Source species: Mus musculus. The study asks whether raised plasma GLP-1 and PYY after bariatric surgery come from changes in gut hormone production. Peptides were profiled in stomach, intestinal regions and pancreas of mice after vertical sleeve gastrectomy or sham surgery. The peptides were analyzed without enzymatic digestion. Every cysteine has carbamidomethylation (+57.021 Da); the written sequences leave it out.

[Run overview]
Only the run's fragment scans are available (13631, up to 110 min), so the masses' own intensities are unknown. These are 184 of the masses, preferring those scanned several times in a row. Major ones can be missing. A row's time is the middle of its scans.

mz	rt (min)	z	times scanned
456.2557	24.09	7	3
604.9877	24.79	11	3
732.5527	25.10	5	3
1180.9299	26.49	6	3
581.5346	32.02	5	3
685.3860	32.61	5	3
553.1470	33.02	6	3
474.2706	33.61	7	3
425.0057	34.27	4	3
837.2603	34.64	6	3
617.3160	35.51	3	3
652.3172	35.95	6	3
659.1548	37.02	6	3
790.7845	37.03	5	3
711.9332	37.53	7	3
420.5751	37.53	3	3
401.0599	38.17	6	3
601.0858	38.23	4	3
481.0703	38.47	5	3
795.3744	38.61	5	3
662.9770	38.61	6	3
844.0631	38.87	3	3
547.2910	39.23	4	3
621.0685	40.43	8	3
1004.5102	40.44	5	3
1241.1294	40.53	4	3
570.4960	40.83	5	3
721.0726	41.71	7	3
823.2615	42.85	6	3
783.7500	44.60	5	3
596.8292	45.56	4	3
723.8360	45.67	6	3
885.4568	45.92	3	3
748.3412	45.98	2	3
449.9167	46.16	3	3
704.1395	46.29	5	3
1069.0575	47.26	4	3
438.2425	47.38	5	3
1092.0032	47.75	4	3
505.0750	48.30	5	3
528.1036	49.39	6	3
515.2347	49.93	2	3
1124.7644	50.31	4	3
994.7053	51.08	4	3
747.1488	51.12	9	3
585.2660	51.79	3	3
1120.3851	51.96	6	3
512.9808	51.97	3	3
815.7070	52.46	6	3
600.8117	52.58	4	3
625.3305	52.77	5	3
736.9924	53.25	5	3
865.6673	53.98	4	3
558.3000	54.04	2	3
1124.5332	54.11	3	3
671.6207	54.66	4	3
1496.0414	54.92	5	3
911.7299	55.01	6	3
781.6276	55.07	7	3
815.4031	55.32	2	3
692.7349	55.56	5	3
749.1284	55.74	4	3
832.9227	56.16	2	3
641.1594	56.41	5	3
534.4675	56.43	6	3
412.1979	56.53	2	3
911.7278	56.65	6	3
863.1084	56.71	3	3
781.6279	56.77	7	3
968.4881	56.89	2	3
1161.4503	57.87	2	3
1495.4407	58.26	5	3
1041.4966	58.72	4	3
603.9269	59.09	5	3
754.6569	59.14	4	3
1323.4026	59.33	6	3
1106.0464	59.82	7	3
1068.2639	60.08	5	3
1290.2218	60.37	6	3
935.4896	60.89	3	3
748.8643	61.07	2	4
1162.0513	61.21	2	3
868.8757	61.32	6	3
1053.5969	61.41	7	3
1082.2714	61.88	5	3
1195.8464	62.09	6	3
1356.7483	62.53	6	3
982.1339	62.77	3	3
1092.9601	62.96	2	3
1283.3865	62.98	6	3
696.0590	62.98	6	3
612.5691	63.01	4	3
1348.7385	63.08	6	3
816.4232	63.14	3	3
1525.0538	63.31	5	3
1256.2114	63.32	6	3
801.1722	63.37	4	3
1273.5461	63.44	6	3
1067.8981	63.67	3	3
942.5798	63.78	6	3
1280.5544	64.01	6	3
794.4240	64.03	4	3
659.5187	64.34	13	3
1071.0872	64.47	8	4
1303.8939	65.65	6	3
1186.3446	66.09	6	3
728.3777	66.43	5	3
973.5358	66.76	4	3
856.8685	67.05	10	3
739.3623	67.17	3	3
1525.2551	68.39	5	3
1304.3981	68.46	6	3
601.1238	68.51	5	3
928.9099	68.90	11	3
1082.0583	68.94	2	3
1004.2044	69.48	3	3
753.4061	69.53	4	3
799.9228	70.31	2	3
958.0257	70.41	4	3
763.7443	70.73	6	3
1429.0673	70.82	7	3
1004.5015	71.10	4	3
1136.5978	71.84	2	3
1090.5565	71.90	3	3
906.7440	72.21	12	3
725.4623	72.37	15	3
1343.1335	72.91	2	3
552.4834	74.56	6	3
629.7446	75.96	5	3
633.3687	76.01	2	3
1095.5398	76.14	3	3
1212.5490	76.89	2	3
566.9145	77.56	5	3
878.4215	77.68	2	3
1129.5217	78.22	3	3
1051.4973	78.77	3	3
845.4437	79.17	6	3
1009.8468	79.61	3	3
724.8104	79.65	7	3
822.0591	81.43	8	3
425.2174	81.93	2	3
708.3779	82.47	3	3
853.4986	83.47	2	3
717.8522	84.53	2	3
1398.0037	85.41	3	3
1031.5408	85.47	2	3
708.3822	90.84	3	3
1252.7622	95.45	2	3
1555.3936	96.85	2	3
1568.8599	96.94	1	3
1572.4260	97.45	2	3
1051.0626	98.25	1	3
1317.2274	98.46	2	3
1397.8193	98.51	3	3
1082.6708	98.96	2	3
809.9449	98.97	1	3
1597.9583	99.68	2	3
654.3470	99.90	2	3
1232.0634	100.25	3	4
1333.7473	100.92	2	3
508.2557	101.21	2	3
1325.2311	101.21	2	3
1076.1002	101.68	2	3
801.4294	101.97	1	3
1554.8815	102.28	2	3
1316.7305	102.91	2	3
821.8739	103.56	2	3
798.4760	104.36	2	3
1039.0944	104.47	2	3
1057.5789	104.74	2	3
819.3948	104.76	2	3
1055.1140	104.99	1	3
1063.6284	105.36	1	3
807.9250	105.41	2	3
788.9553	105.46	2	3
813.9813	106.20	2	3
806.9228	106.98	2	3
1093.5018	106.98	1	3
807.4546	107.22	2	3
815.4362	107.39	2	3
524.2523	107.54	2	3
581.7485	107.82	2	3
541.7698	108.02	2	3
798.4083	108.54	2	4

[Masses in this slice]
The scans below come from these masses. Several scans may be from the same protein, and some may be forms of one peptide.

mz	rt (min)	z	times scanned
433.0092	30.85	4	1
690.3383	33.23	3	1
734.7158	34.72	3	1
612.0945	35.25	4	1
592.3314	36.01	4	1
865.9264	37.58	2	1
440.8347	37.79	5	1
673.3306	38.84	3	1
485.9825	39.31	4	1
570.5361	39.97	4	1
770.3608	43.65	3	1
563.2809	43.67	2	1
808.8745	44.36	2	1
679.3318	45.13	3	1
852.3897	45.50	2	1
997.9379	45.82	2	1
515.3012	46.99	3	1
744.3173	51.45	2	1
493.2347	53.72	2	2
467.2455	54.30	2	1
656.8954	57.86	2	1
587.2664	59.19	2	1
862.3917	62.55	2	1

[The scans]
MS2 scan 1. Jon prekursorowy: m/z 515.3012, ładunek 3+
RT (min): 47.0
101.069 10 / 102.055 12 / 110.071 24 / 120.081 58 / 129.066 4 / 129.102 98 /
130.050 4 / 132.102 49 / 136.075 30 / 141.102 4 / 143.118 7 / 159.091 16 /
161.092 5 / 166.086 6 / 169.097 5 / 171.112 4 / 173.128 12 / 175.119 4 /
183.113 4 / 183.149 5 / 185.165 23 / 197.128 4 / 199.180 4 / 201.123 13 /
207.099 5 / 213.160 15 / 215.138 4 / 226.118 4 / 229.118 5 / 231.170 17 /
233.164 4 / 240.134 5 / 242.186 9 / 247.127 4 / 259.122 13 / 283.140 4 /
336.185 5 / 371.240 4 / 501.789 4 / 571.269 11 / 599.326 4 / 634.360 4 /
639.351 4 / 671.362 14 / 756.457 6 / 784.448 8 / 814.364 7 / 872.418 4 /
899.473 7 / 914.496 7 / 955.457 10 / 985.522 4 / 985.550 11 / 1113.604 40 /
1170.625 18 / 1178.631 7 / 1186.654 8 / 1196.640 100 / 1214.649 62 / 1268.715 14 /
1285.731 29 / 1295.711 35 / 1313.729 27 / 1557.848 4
Possible peptides:
#1 KITTVFSHAQTVVL	99%
From: Small ribosomal subunit protein eS27 (Rps27, Q6ZWU9) (or a close relative)
Interpreted peaks: {"132.102": "y1+", "231.170": "y2+", "242.186": "b2+", "985.550": "b9+", "1113.604": "b10+", "1214.649": "b11+", "1313.729": "b12+", "213.160": "y2-H2O+", "1196.640": "b11-H2O+", "1295.711": "b12-H2O+", "1186.654": "a11+", "1285.731": "a12+", "173.128": "int(TV-CO)", "183.113": "int(TV-H2O)", "197.128": "int(IT-H2O)", "201.123": "int(TV)", "215.138": "int(IT)", "101.069": "Q immonium", "110.071": "H immonium", "120.081": "F immonium"}

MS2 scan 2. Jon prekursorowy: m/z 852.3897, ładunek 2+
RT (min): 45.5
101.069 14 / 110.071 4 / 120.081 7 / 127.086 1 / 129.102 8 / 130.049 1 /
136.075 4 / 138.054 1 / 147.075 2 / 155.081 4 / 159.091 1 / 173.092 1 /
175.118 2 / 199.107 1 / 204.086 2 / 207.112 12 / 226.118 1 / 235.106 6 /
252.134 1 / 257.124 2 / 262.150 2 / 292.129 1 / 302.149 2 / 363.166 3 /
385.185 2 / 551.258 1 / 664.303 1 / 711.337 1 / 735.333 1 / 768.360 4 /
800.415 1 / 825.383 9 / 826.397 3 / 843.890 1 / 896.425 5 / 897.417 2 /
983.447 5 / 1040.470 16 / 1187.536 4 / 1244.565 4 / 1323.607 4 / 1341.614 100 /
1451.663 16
Possible peptides:
#1 SFQPGFGSAGGSNTFSR	99%
From: Keratin, type II cytoskeletal 8 (Krt8, P11679) (or a close relative)
Interpreted peaks: {"175.118": "y1+", "262.150": "y2+", "711.337": "y6+", "768.360": "y7+", "825.383": "y8+", "896.425": "y9+", "983.447": "y10+", "1040.470": "y11+", "1187.536": "y12+", "1244.565": "y13+", "1341.614": "y14+", "735.333": "y15++", "235.106": "b2+", "363.166": "b3+", "664.303": "b6+", "1323.607": "y14-H2O+", "1451.663": "y15-H2O+", "207.112": "a2+", "127.086": "int(PG-CO)", "155.081": "int(PG)", "226.118": "int(QP)", "292.129": "int(FGS)", "302.149": "int(PGF)", "101.069": "Q immonium", "120.081": "F immonium"}

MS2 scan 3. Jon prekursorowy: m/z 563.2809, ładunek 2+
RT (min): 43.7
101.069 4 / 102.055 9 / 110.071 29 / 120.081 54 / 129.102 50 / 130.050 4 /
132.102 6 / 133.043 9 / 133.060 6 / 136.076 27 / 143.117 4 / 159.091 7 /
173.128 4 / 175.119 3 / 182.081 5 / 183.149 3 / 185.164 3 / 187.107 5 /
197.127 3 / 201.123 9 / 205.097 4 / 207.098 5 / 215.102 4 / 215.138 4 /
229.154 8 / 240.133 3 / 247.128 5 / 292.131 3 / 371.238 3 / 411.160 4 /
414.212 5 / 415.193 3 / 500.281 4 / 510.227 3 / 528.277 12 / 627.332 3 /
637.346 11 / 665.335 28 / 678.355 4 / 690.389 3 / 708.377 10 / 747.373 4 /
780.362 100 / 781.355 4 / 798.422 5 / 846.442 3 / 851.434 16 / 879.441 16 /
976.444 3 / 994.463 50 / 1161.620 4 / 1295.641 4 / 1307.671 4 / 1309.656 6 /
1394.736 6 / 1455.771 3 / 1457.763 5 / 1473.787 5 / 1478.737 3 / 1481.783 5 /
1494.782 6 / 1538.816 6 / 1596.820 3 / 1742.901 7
Possible peptides:
#1 PAGPGGSQQVDL	45%
#2 SGEQLHQVDL	10%
Another sequence also explains some of the peaks.
From: Proteasomal ubiquitin receptor ADRM1 (Adrm1, Q9JKV1), if the peptide is right
Interpreted peaks (best match): {"132.102": "y1+", "247.128": "y2+", "780.362": "b9+", "879.441": "b10+", "994.463": "b11+", "976.444": "b11-H2O+", "851.434": "a10+"}

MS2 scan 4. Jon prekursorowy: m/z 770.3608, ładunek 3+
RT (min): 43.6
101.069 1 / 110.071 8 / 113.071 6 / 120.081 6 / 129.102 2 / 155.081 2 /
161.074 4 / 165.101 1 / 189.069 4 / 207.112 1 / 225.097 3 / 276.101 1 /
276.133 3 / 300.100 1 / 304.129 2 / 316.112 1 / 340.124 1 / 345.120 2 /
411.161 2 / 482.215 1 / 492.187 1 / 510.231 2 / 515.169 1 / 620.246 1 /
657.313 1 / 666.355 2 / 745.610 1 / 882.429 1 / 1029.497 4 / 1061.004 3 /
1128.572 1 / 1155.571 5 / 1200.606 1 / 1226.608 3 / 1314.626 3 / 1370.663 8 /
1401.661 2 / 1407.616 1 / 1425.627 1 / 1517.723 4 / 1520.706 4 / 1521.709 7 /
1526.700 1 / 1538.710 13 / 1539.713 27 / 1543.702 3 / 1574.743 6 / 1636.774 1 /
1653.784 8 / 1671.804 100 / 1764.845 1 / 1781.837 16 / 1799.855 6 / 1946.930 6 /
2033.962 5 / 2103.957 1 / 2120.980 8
Possible peptides:
#1 GMSSFQPGFGSAGGSNTFSRTTK	99%
From: Keratin, type II cytoskeletal 8 (Krt8, P11679) (or a close relative)
Interpreted peaks: {"1155.571": "y11+", "1226.608": "y12+", "1370.663": "y14+", "1517.723": "y15+", "1574.743": "y16+", "1671.804": "y17+", "1799.855": "y18+", "1946.930": "y19+", "2033.962": "y20+", "2120.980": "y21+", "1061.004": "y21++", "189.069": "b2+", "276.101": "b3+", "129.102": "y1-H2O+", "1653.784": "y17-H2O+", "1781.837": "y18-H2O+", "2103.957": "y21-NH3+", "345.120": "b4-H2O+", "492.187": "b5-H2O+", "620.246": "b6-H2O+", "161.074": "a2+", "155.081": "int(PG)", "276.133": "int(FQ)", "101.069": "Q immonium", "120.081": "F immonium"}

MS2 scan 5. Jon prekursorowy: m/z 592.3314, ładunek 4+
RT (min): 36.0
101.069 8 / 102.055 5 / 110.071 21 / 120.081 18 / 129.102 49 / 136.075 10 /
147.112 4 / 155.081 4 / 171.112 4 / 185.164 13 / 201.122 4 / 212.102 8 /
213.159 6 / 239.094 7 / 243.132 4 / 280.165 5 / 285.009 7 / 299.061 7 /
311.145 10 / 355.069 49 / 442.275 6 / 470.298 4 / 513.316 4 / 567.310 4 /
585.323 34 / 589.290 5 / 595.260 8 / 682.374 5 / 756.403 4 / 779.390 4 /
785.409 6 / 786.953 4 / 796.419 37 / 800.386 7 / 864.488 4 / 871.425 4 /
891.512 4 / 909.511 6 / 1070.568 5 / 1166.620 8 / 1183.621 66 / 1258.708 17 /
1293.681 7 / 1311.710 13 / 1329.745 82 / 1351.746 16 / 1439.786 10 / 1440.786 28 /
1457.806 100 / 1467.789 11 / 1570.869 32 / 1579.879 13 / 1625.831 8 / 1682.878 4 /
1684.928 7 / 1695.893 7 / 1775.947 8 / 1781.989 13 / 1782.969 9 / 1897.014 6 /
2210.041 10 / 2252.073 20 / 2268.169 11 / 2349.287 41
Possible peptides:
#1 KLEVDPNIQAVRTQEKEQIK	90%
From: Keratin, type II cytoskeletal 8 (Krt8, P11679) (or a close relative)
Interpreted peaks: {"147.112": "y1+", "1258.708": "y10+", "1329.745": "y11+", "1457.806": "y12+", "1570.869": "y13+", "1684.928": "y14+", "1781.989": "y15+", "1897.014": "y16+", "470.298": "b4+", "585.323": "b5+", "682.374": "b6+", "796.419": "b7+", "909.511": "b8+", "129.102": "y1-H2O+", "1439.786": "y12-H2O+", "1440.786": "y12-NH3+", "567.310": "b5-H2O+", "779.390": "b7-NH3+", "171.112": "int(AV)", "212.102": "int(PN)", "243.132": "int(LE)", "101.069": "Q immonium", "102.055": "E immonium"}

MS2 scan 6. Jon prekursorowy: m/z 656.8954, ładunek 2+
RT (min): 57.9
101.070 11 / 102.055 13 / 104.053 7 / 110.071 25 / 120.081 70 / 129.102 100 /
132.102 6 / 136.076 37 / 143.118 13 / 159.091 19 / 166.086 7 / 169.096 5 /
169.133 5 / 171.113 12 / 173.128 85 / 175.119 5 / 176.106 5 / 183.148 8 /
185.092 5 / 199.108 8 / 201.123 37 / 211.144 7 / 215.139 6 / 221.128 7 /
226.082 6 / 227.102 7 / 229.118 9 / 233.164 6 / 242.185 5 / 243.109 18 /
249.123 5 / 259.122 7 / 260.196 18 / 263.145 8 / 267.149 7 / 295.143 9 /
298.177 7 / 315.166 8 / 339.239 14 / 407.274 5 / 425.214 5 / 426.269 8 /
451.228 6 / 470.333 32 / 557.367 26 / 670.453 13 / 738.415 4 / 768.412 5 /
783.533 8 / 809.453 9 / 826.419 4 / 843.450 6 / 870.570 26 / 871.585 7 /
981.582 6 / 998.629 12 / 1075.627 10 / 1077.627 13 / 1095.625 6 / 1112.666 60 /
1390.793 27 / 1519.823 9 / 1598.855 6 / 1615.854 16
Possible peptides:
#1 TVNQSLLSPLKL	99%
From: Keratin, type II cytoskeletal 8 (Krt8, P11679) (or a close relative)
Interpreted peaks: {"132.102": "y1+", "260.196": "y2+", "470.333": "y4+", "557.367": "y5+", "670.453": "y6+", "783.533": "y7+", "870.570": "y8+", "998.629": "y9+", "1112.666": "y10+", "201.123": "b2+", "315.166": "b3+", "843.450": "b8+", "242.185": "y2-H2O+", "425.214": "b4-H2O+", "738.415": "b7-H2O+", "173.128": "a2+", "298.177": "int(LSP)", "339.239": "int(PLK)", "426.269": "int(SPLK)", "101.070": "Q immonium"}

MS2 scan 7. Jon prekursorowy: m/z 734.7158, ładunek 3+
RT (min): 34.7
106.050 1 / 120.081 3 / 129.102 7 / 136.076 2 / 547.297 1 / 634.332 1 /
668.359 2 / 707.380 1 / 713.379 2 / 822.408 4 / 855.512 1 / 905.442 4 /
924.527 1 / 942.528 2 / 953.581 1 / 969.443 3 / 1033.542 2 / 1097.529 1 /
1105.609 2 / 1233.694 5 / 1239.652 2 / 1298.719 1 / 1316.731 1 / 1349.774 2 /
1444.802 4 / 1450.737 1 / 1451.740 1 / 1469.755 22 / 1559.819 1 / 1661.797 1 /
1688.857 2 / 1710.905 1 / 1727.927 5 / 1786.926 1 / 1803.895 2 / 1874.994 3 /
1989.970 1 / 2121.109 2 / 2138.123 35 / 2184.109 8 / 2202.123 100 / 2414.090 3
Possible peptides:
#1 [+42.0106]-SIRVTQKSYKM[+15.9949]STSGPRAF	90%
From: Keratin, type II cytoskeletal 8 (Krt8, P11679) (or a close relative)
Interpreted peaks: {"547.297": "y5+", "634.332": "y6+", "822.408": "y8+", "969.443": "y9+", "1097.529": "y10+", "1803.895": "y16+", "855.512": "b7+", "942.528": "b8+", "1105.609": "b9+", "1233.694": "b10+", "905.442": "y9-CH4SO+", "1033.542": "y10-CH4SO+", "924.527": "b8-H2O+", "1316.731": "b11-CH4SO+", "1450.737": "b12-NH3+", "713.379": "precursor-CH4SO+++", "2202.123": "precursor+", "120.081": "F immonium", "136.076": "Y immonium", "1451.740": "b12-NH3+ isotope"}

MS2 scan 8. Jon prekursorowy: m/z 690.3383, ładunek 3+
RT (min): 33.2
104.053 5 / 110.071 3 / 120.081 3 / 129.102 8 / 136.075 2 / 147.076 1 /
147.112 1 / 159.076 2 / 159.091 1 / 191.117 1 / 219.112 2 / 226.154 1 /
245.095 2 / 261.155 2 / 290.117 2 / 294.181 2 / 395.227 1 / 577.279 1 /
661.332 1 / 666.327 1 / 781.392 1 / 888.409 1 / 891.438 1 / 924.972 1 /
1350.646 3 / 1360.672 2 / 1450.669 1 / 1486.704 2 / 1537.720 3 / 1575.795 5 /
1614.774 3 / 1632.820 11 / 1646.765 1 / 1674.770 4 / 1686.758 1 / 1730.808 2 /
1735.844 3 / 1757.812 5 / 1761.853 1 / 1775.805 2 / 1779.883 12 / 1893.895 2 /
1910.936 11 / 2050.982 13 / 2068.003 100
Possible peptides:
#1 SAMFGPKGFGRGGAESHTFK	99%
From: Cysteine-rich protein 1 (Crip1, P63254)
Interpreted peaks: {"147.112": "y1+", "294.181": "y2+", "395.227": "y3+", "1350.646": "y13+", "1575.795": "y15+", "1632.820": "y16+", "1779.883": "y17+", "1910.936": "y18+", "159.076": "b2+", "290.117": "b3+", "661.332": "b14++", "1450.669": "b15+", "1537.720": "b16+", "1674.770": "b17+", "1775.805": "b18+", "888.409": "b18++", "129.102": "y1-H2O+", "1761.853": "y17-H2O+", "1893.895": "y18-NH3+", "1757.812": "b18-H2O+", "104.053": "M immonium", "110.071": "H immonium", "120.081": "F immonium"}

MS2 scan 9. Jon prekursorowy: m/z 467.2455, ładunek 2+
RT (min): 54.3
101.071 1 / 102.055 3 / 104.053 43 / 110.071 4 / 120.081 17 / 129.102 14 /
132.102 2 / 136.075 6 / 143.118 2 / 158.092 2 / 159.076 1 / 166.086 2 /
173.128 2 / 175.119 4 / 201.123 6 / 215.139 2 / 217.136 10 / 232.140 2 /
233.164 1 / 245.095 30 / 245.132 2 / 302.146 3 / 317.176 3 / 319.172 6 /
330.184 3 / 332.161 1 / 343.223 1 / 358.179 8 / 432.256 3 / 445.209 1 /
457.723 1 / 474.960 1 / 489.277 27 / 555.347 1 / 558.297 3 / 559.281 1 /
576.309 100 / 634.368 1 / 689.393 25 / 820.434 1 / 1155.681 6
Possible peptides:
#1 [+42.0106]-AMISGLSGR	99%
From: Myosin light chain kinase, smooth muscle (Mylk, Q6PDN3)
Interpreted peaks: {"175.119": "y1+", "232.140": "y2+", "319.172": "y3+", "432.256": "y4+", "489.277": "y5+", "576.309": "y6+", "689.393": "y7+", "820.434": "y8+", "245.095": "b2+", "358.179": "b3+", "445.209": "b4+", "158.092": "y1-NH3+", "302.146": "y3-NH3+", "558.297": "y6-H2O+", "559.281": "y6-NH3+", "330.184": "a3+", "173.128": "int(IS-CO)", "201.123": "int(IS)", "217.136": "int(MI-CO)", "245.132": "int(MI)", "332.161": "int(MIS)", "104.053": "M immonium"}

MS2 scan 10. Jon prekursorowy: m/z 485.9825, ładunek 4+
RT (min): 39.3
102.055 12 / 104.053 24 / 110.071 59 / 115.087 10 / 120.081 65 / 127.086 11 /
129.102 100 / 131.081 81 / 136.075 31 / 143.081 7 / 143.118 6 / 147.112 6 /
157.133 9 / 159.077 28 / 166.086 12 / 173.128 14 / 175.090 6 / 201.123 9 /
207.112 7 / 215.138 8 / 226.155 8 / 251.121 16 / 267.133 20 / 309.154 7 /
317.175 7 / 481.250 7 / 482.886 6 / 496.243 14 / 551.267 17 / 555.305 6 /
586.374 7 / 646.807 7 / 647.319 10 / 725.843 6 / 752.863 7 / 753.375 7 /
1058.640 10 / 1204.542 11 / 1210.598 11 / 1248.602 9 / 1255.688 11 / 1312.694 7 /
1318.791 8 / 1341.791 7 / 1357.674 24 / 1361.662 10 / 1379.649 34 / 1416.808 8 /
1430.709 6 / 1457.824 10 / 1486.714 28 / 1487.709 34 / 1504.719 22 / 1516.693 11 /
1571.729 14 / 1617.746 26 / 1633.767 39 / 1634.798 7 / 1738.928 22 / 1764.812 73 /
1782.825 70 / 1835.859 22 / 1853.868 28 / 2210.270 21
Against scan 8, the neutral mass is about 128.09 Da lighter. Recurring here: that scan's b2+. Shifted by that mass: scan 8's y2+ to 166.086 (y1+ here), y3+ to 267.133 (y2+ here), y16+ to 1504.719 (y15+ here), y18+ to 1782.825 (y17+ here).
Possible peptides:
#1 SAMFGPKGFGRGGAESHTF	90%
From: Cysteine-rich protein 1 (Crip1, P63254)
Interpreted peaks: {"166.086": "y1+", "267.133": "y2+", "1504.719": "y15+", "752.863": "y15++", "551.267": "y16+++", "1782.825": "y17+", "1853.868": "y18+", "159.077": "b2+", "725.843": "b15++", "1204.542": "y12-H2O+", "1486.714": "y15-H2O+", "1633.767": "y16-H2O+", "1764.812": "y17-H2O+", "1835.859": "y18-H2O+", "131.081": "a2+", "226.155": "int(PK)", "102.055": "E immonium", "104.053": "M immonium", "110.071": "H immonium", "120.081": "F immonium", "1487.709": "y15-H2O+ isotope"}

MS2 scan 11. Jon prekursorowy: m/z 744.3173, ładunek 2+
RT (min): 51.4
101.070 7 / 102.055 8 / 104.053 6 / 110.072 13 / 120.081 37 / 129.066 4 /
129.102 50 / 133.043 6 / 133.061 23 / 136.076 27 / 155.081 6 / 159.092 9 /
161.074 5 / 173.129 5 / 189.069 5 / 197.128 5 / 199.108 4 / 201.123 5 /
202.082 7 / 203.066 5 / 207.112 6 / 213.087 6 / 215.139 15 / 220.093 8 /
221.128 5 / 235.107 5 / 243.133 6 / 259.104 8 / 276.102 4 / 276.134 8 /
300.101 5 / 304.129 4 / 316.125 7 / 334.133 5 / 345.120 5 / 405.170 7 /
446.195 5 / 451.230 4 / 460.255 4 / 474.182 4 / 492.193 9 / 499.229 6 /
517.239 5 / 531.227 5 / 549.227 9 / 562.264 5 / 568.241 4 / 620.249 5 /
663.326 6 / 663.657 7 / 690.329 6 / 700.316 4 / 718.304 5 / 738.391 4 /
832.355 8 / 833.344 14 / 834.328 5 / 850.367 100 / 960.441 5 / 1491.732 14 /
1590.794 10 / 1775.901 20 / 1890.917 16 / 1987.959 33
Against scan 4, this peptide measures about 821.44 Da lighter. The peaks in common include that scan's b2+ and b3+. Shifted by that mass: that scan's y11+ to 334.133 (y4+ here), y12+ to 405.170 (y5+ here), y14+ to 549.227 (y7+ here), y17+ to 850.367 (y10+ here).
Possible peptides:
#1 GMSSFQPGFGSAGGSN	99%
From: Keratin, type II cytoskeletal 8 (Krt8, P11679) (or a close relative)
Interpreted peaks: {"133.061": "y1+", "220.093": "y2+", "334.133": "y4+", "405.170": "y5+", "549.227": "y7+", "850.367": "y10+", "189.069": "b2+", "276.102": "b3+", "202.082": "y2-H2O+", "203.066": "y2-NH3+", "259.104": "y3-H2O+", "316.125": "y4-H2O+", "832.355": "y10-H2O+", "833.344": "y10-NH3+", "345.120": "b4-H2O+", "492.193": "b5-H2O+", "620.249": "b6-H2O+", "161.074": "a2+", "129.066": "int(AG)", "155.081": "int(PG)", "207.112": "int(SF-CO)", "235.107": "int(SF)", "276.134": "int(FQ)", "517.239": "int(PGFGSA)", "101.070": "Q immonium", "104.053": "M immonium", "120.081": "F immonium"}

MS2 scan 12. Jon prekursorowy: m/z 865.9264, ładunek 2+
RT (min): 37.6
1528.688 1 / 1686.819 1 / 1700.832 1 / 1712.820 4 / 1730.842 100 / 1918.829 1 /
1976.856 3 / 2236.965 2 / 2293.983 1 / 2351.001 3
Possible peptides:
#1 SFTSGPGARISSSSFSR	60%
From: Keratin, type II cytoskeletal 8 (Krt8, P11679) (or a close relative), if the peptide is right
Interpreted peaks: {"1730.842": "precursor+"}

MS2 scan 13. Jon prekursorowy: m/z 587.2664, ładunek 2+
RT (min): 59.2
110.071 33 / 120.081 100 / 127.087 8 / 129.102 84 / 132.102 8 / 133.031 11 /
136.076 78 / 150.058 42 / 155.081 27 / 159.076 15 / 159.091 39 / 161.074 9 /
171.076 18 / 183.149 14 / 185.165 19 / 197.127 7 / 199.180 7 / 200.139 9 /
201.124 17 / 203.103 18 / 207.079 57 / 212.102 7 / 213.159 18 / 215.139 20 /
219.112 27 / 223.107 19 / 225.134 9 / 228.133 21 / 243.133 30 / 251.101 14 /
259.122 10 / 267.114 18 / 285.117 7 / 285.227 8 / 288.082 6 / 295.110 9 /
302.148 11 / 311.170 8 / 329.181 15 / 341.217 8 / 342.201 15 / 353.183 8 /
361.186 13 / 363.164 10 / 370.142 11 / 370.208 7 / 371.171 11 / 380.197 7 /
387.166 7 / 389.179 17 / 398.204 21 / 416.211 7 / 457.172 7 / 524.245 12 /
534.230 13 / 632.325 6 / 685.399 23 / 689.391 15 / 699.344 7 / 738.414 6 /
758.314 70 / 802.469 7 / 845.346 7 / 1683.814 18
Possible peptides:
#1 GGLTSPGFSYGM	99%
From: Keratin, type II cytoskeletal 8 (Krt8, P11679) (or a close relative)
Interpreted peaks: {"150.058": "y1+", "207.079": "y2+", "370.142": "y3+", "457.172": "y4+", "758.314": "y7+", "845.346": "y8+", "228.133": "b3+", "329.181": "b4+", "416.211": "b5+", "311.170": "b4-H2O+", "398.204": "b5-H2O+", "699.344": "b8-H2O+", "200.139": "a3+", "302.148": "int(PGF)", "389.179": "int(SPGF)", "120.081": "F immonium", "136.076": "Y immonium"}

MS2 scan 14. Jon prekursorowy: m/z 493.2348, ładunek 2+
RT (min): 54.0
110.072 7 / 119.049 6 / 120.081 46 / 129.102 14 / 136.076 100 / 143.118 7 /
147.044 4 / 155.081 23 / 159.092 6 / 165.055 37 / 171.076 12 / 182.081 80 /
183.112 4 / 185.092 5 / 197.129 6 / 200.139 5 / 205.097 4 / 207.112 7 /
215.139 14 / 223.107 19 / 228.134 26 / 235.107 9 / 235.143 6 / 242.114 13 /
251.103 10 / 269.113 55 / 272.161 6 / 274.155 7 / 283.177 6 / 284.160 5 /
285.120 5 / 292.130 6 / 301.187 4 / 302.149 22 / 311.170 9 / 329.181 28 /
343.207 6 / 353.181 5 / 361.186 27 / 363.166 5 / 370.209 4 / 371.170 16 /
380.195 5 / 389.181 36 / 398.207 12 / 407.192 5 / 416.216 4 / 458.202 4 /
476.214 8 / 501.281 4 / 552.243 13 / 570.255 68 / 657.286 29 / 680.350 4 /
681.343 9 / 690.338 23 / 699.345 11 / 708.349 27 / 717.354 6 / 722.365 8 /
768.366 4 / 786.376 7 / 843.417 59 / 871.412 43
Against scan 13, this peptide measures about 188.06 Da lighter. Shared peaks include that scan's b3+, b4+ and b5+. Shifted by that mass: that scan's y3+ to 182.081 (y1+ here), y4+ to 269.113 (y2+ here), y7+ to 570.255 (y5+ here), y8+ to 657.286 (y6+ here).
Possible peptides:
#1 GGLTSPGFSY	99%
From: Keratin, type II cytoskeletal 8 (Krt8, P11679) (or a close relative)
Interpreted peaks: {"182.081": "y1+", "269.113": "y2+", "570.255": "y5+", "657.286": "y6+", "871.412": "y8+", "228.134": "b3+", "329.181": "b4+", "416.216": "b5+", "717.354": "b8+", "251.103": "y2-H2O+", "552.243": "y5-H2O+", "311.170": "b4-H2O+", "398.207": "b5-H2O+", "699.345": "b8-H2O+", "786.376": "b9-H2O+", "200.139": "a3+", "301.187": "a4+", "155.081": "int(PG)", "185.092": "int(SP)", "197.129": "int(LT-H2O)", "205.097": "int(GF)", "207.112": "int(FS-CO)", "215.139": "int(LT)", "235.107": "int(FS)", "242.114": "int(SPG)", "272.161": "int(GLT)", "292.130": "int(GFS)", "302.149": "int(PGF)", "389.181": "int(SPGF)", "120.081": "F immonium", "136.076": "Y immonium"}

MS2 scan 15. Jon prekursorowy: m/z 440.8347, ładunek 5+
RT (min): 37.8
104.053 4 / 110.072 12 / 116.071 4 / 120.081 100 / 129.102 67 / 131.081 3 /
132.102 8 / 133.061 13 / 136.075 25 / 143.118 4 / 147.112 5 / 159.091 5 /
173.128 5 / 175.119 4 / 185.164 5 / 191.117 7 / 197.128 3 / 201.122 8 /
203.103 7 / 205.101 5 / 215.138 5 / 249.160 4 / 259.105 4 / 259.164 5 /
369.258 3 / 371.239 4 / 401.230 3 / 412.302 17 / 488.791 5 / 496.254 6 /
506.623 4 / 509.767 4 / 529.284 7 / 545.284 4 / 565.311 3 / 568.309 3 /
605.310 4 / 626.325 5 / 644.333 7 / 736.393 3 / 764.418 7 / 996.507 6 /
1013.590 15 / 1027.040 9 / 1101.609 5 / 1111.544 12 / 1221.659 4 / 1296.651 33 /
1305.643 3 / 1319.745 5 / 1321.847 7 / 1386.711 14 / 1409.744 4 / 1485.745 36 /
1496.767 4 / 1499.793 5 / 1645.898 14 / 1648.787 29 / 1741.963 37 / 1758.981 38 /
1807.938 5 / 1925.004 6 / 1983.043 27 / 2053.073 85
Possible peptides:
#1 FAERVTSLGKDWHRPCLK	90%
From: Cysteine-rich protein 1 (Crip1, P63254)
Interpreted peaks: {"147.112": "y1+", "1111.544": "y8+", "1296.651": "y10+", "1409.744": "y11+", "1496.767": "y12+", "2053.073": "y17+", "1027.040": "y17++", "129.102": "y1-H2O+", "191.117": "a2+", "110.072": "H immonium", "120.081": "F immonium", "159.091": "W immonium"}

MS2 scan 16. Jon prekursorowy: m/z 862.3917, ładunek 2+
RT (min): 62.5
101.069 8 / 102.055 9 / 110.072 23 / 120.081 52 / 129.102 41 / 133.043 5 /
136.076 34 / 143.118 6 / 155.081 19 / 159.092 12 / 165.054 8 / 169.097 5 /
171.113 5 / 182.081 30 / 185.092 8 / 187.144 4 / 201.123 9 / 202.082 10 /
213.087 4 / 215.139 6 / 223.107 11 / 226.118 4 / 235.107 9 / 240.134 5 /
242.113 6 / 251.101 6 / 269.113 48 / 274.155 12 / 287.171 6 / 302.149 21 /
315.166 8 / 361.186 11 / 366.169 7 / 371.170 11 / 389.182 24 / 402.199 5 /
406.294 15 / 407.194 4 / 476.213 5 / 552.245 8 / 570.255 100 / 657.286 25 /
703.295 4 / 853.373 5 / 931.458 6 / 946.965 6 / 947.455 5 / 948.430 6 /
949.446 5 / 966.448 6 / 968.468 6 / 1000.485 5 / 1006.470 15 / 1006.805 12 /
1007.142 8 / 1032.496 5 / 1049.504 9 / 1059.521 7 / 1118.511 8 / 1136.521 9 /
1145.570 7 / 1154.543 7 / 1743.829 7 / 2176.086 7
Against scan 14, the neutral mass is about 738.31 Da heavier. The peaks in common include scan 14's y1+, y2+, y5+ and y6+. Shifted by that mass: scan 14's b3+ to 966.448 (b11+ here).
Possible peptides:
#1 SGGLSSSYGGLTSPGFSY	99%
From: Keratin, type II cytoskeletal 8 (Krt8, P11679) (or a close relative)
Interpreted peaks: {"182.081": "y1+", "269.113": "y2+", "570.255": "y5+", "657.286": "y6+", "202.082": "b3+", "315.166": "b4+", "402.199": "b5+", "853.373": "b10+", "966.448": "b11+", "251.101": "y2-H2O+", "552.245": "y5-H2O+", "1136.521": "b13-H2O+", "287.171": "a4+", "143.118": "int(GL-CO)", "155.081": "int(PG)", "171.113": "int(GL)", "185.092": "int(SP)", "187.144": "int(LT-CO)", "201.123": "int(LS)", "215.139": "int(LT)", "235.107": "int(FS)", "242.113": "int(SPG)", "302.149": "int(PGF)", "389.182": "int(SPGF)", "120.081": "F immonium", "136.076": "Y immonium"}

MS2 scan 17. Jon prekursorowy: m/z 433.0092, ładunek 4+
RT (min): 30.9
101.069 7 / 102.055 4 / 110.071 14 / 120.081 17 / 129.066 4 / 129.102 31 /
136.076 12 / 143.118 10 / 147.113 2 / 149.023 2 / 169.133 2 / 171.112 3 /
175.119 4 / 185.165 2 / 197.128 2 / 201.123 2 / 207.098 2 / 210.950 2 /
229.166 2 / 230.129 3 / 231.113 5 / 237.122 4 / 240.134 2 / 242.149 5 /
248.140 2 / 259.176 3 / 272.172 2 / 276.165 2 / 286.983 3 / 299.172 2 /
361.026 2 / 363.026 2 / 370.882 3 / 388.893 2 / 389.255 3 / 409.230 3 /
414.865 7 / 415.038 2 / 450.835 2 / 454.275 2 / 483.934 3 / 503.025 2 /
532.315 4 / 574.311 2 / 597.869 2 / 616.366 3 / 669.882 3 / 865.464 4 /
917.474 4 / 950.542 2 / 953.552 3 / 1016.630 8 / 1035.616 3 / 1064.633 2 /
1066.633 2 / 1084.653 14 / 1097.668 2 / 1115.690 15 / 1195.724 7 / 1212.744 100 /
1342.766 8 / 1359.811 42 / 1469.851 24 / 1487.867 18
Possible peptides:
#1 AGLQFPVGRIHRHLK	99%
From: Histone H2A.Z (H2az1, P0C0S6) (or a close relative)
Interpreted peaks: {"147.113": "y1+", "1016.630": "y8+", "1115.690": "y9+", "1212.744": "y10+", "1359.811": "y11+", "1487.867": "y12+", "129.066": "b2+", "242.149": "b3+", "129.102": "y1-H2O+", "1195.724": "y10-NH3+", "101.069": "a2+", "143.118": "int(GL-CO)", "169.133": "int(PV-CO)", "171.112": "int(GL)", "197.128": "int(PV)", "299.172": "int(GLQ)", "110.071": "H immonium", "120.081": "F immonium"}

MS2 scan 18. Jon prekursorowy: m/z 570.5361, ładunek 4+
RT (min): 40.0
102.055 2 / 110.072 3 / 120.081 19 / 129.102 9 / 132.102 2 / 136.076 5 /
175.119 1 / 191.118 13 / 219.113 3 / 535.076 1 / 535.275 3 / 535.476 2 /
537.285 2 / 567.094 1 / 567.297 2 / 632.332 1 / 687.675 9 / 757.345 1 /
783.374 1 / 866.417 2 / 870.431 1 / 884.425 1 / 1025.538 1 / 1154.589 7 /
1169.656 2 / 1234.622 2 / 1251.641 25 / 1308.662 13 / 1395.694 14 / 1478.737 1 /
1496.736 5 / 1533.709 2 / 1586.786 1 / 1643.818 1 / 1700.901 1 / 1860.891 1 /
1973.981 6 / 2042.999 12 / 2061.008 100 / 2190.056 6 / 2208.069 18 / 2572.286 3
Possible peptides:
#1 AFSSRSFTSGPGARISSSSFSR	99%
From: Keratin, type II cytoskeletal 8 (Krt8, P11679) (or a close relative)
Interpreted peaks: {"175.119": "y1+", "757.345": "y7+", "870.431": "y8+", "1154.589": "y11+", "1251.641": "y12+", "1308.662": "y13+", "1395.694": "y14+", "1496.736": "y15+", "1643.818": "y16+", "1973.981": "y19+", "2061.008": "y20+", "687.675": "y20+++", "2208.069": "y21+", "219.113": "b2+", "783.374": "b7+", "884.425": "b8+", "1234.622": "y12-NH3+", "1478.737": "y15-H2O+", "2042.999": "y20-H2O+", "2190.056": "y21-H2O+", "866.417": "b8-H2O+", "191.118": "a2+", "120.081": "F immonium"}

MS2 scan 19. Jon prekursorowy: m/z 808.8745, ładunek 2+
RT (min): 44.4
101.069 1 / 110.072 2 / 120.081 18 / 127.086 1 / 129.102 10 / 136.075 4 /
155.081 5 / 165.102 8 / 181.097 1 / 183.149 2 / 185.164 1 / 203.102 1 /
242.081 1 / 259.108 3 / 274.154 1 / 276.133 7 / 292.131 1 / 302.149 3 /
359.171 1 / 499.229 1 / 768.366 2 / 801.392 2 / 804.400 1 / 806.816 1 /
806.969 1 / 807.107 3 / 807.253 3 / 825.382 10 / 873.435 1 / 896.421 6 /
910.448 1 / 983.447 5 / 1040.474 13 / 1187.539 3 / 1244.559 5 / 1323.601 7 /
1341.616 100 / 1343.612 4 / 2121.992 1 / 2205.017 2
Against scan 2, the neutral mass is about 87.03 Da lighter. The peaks in common include that scan's y7+, y8+, y9+, y10+, y11+, y12+, y13+ and y14+. Moved by the same mass: that scan's b3+ to 276.133 (b2+ here).
Possible peptides:
#1 FQPGFGSAGGSNTFSR	99%
From: Keratin, type II cytoskeletal 8 (Krt8, P11679) (or a close relative)
Interpreted peaks: {"768.366": "y7+", "825.382": "y8+", "896.421": "y9+", "983.447": "y10+", "1040.474": "y11+", "1187.539": "y12+", "1244.559": "y13+", "1341.616": "y14+", "276.133": "b2+", "1323.601": "y14-H2O+", "259.108": "b2-NH3+", "127.086": "int(PG-CO)", "155.081": "int(PG)", "302.149": "int(PGF)", "359.171": "int(PGFG)", "101.069": "Q immonium", "120.081": "F immonium"}

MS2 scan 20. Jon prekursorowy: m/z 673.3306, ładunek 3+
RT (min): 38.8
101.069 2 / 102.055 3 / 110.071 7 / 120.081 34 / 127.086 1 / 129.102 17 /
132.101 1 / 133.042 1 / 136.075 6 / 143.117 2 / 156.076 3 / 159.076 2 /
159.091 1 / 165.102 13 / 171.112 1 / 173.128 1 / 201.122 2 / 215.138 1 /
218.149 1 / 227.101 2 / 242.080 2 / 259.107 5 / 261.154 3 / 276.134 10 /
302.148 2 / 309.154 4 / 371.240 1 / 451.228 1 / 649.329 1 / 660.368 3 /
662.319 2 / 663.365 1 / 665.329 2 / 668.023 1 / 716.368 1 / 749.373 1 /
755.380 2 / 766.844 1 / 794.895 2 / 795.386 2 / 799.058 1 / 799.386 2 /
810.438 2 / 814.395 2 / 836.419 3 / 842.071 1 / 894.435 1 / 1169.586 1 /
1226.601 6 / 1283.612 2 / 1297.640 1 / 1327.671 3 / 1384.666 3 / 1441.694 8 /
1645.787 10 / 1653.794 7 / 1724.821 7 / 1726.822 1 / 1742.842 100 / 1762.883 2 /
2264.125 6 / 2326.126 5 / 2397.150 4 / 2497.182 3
Against scan 19, this peptide measures about 401.24 Da heavier. Shared peaks include scan 19's b2+. Moved by the same mass: that scan's y7+ to 1169.586 (y11+ here), y8+ to 1226.601 (y12+ here), y9+ to 1297.640 (y13+ here), y10+ to 1384.666 (y14+ here), y11+ to 1441.694 (y15+ here).
Possible peptides:
#1 FQPGFGSAGGSNTFSRTTKA	99%
From: Keratin, type II cytoskeletal 8 (Krt8, P11679) (or a close relative)
Interpreted peaks: {"218.149": "y2+", "663.365": "y6+", "810.438": "y7+", "1169.586": "y11+", "1226.601": "y12+", "1297.640": "y13+", "649.329": "y13++", "1384.666": "y14+", "1441.694": "y15+", "794.895": "y16++", "1645.787": "y17+", "1742.842": "y18+", "276.134": "b2+", "201.122": "y2-NH3+", "814.395": "y17-H2O++", "1724.821": "y18-H2O+", "259.107": "b2-NH3+", "159.076": "int(SA)", "302.148": "int(PGF)", "101.069": "Q immonium", "120.081": "F immonium"}

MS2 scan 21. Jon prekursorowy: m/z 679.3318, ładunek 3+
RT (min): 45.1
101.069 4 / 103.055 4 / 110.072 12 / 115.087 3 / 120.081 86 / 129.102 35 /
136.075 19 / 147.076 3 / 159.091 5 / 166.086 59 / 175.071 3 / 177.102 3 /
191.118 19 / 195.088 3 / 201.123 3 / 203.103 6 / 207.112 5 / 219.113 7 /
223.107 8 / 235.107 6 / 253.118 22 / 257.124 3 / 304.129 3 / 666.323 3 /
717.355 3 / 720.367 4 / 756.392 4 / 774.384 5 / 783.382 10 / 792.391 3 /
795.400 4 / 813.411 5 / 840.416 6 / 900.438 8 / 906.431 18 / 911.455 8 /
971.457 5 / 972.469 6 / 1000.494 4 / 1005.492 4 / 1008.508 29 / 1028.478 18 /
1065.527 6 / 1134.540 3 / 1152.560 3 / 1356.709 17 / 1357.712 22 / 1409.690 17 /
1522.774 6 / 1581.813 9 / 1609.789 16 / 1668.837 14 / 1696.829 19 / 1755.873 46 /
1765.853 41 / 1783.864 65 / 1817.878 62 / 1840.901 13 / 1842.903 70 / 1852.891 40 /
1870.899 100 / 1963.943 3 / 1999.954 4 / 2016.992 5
Relative to scan 18, this peptide measures about 243.14 Da lighter. Recurring here: that scan's b2+ and b7+. Shifted by that mass: scan 18's y11+ to 911.455 (y9+ here), y12+ to 1008.508 (y10+ here), y13+ to 1065.527 (y11+ here), y14+ to 1152.560 (y12+ here), y20+ to 1817.878 (y18+ here).
Possible peptides:
#1 AFSSRSFTSGPGARISSSSF	99%
From: Keratin, type II cytoskeletal 8 (Krt8, P11679) (or a close relative)
Interpreted peaks: {"166.086": "y1+", "253.118": "y2+", "911.455": "y9+", "1008.508": "y10+", "1065.527": "y11+", "1152.560": "y12+", "1817.878": "y18+", "219.113": "b2+", "783.382": "b7+", "971.457": "b9+", "1028.478": "b10+", "1409.690": "b14+", "1522.774": "b15+", "1696.829": "b17+", "1783.864": "b18+", "1870.899": "b19+", "235.107": "y2-H2O+", "813.411": "y16-H2O++", "900.438": "y18-H2O++", "840.416": "b17-NH3++", "1765.853": "b18-H2O+", "1852.891": "b19-H2O+", "191.118": "a2+", "1668.837": "a17+", "1755.873": "a18+", "1842.903": "a19+", "147.076": "int(SS-CO)", "175.071": "int(SS)", "201.123": "int(IS)", "120.081": "F immonium"}

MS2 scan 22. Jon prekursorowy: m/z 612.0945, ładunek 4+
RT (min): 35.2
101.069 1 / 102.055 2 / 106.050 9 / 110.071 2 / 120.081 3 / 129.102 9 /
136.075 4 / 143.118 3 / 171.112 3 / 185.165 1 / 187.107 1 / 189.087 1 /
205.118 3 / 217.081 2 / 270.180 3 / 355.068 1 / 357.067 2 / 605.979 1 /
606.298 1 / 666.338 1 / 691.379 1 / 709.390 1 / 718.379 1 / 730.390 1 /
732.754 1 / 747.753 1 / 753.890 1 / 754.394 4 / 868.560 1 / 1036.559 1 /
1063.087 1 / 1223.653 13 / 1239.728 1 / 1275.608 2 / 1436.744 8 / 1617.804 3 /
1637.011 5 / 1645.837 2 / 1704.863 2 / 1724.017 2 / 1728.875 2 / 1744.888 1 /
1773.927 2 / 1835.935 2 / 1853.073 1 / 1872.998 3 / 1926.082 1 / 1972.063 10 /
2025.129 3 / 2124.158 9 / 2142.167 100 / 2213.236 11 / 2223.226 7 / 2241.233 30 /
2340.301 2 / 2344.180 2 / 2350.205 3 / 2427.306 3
Possible peptides:
#1 AVVVKKIETRDGKLVSESSDVVS	90%
From: Keratin, type II cytoskeletal 8 (Krt8, P11679) (or a close relative)
Interpreted peaks: {"106.050": "y1+", "205.118": "y2+", "171.112": "b2+", "270.180": "b3+", "1239.728": "b11+", "1637.011": "b15+", "1724.017": "b16+", "1853.073": "b17+", "2142.167": "b20+", "2241.233": "b21+", "747.753": "b21+++", "2340.301": "b22+", "187.107": "y2-H2O+", "2124.158": "b20-H2O+", "1063.087": "b20-NH3++", "2223.226": "b21-H2O+", "143.118": "a2+", "2213.236": "a21+", "189.087": "int(SE-CO)", "217.081": "int(SE)", "102.055": "E immonium"}

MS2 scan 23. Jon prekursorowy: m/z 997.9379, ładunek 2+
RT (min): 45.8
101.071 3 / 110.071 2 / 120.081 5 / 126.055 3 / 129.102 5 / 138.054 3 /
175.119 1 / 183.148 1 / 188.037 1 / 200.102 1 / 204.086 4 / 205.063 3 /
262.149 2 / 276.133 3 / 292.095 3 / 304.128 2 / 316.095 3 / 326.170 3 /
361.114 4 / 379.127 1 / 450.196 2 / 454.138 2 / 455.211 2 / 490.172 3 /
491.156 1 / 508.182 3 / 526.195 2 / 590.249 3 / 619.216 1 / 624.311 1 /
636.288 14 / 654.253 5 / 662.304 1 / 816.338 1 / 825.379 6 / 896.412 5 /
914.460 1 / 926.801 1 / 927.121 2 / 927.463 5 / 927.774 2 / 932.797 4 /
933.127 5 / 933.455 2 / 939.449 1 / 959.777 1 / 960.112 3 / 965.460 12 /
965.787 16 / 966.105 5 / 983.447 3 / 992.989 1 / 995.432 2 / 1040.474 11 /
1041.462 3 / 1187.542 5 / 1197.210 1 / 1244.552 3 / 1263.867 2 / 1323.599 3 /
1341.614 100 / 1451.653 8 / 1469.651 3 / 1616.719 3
Relative to scan 2, the neutral mass is about 291.10 Da heavier. Shared peaks include scan 2's y2+, y8+, y9+, y10+, y11+, y12+, y13+ and y14+. Shifted by that mass: that scan's b2+ to 526.195 (b5+ here), b3+ to 654.253 (b6+ here).
Possible peptides:
#1 GM[+15.9949]SSFQPGFGSAGGSNTFSR	99%
From: Keratin, type II cytoskeletal 8 (Krt8, P11679) (or a close relative)
Interpreted peaks: {"175.119": "y1+", "262.149": "y2+", "624.311": "y5+", "825.379": "y8+", "896.412": "y9+", "983.447": "y10+", "1040.474": "y11+", "1187.542": "y12+", "1244.552": "y13+", "1341.614": "y14+", "1469.651": "y15+", "1616.719": "y16+", "205.063": "b2+", "292.095": "b3+", "379.127": "b4+", "526.195": "b5+", "654.253": "b6+", "965.460": "y10-H2O+", "1323.599": "y14-H2O+", "662.304": "y14-H2O++", "1451.653": "y15-H2O+", "361.114": "b4-H2O+", "508.182": "b5-H2O+", "276.133": "int(FQ)", "450.196": "int(SSFQ)", "101.071": "Q immonium", "120.081": "F immonium"}

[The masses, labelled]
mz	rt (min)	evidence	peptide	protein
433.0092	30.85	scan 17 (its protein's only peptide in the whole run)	AGLQFPVGRIHRHLK	H2az1 (or a close relative) (rests on one peptide)
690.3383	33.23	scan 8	SAMFGPKGFGRGGAESHTFK	Crip1
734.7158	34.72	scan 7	[+42.0106]-SIRVTQKSYKM[+15.9949]STSGPRAF	Krt8 (or a close relative)
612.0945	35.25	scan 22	AVVVKKIETRDGKLVSESSDVVS	Krt8 (or a close relative)
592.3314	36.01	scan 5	KLEVDPNIQAVRTQEKEQIK	Krt8 (or a close relative)
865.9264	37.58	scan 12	SFTSGPGARISSSSFSR (uncertain)	Krt8 (or a close relative), if the peptide is right
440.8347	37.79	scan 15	FAERVTSLGKDWHRPCLK	Crip1
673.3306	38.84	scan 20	FQPGFGSAGGSNTFSRTTKA	Krt8 (or a close relative)
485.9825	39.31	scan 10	SAMFGPKGFGRGGAESHTF	Crip1
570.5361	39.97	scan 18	AFSSRSFTSGPGARISSSSFSR	Krt8 (or a close relative)
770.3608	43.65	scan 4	GMSSFQPGFGSAGGSNTFSRTTK	Krt8 (or a close relative)
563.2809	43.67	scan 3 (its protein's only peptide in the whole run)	PAGPGGSQQVDL (only a guess)	Adrm1, if the peptide is right (rests on one peptide)
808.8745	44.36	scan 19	FQPGFGSAGGSNTFSR	Krt8 (or a close relative)
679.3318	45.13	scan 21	AFSSRSFTSGPGARISSSSF	Krt8 (or a close relative)
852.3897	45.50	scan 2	SFQPGFGSAGGSNTFSR	Krt8 (or a close relative)
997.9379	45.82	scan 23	GM[+15.9949]SSFQPGFGSAGGSNTFSR	Krt8 (or a close relative)
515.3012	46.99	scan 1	KITTVFSHAQTVVL	Rps27 (or a close relative)
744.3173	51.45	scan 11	GMSSFQPGFGSAGGSN	Krt8 (or a close relative)
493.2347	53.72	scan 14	GGLTSPGFSY	Krt8 (or a close relative)
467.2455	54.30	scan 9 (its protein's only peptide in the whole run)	[+42.0106]-AMISGLSGR	Mylk (rests on one peptide)
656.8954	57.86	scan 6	TVNQSLLSPLKL	Krt8 (or a close relative)
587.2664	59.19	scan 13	GGLTSPGFSYGM	Krt8 (or a close relative)
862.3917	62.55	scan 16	SGGLSSSYGGLTSPGFSY	Krt8 (or a close relative)

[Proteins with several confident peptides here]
- Scans 2, 4, 5, 6, 7, 11, 13, 14, 16, 18, 19, 20, 21, 22 and 23: 15 peptides of Keratin, type II cytoskeletal 8 (Krt8, P11679). These scans cover residues 2-40, 73-102 and 426-489 of its 490 residues. Scan 12 may belong here too.
- Scans 8, 10 and 15: 3 peptides of Cysteine-rich protein 1 (Crip1, P63254). These scans cover residues 13-30 and 58-77 of its 77 residues.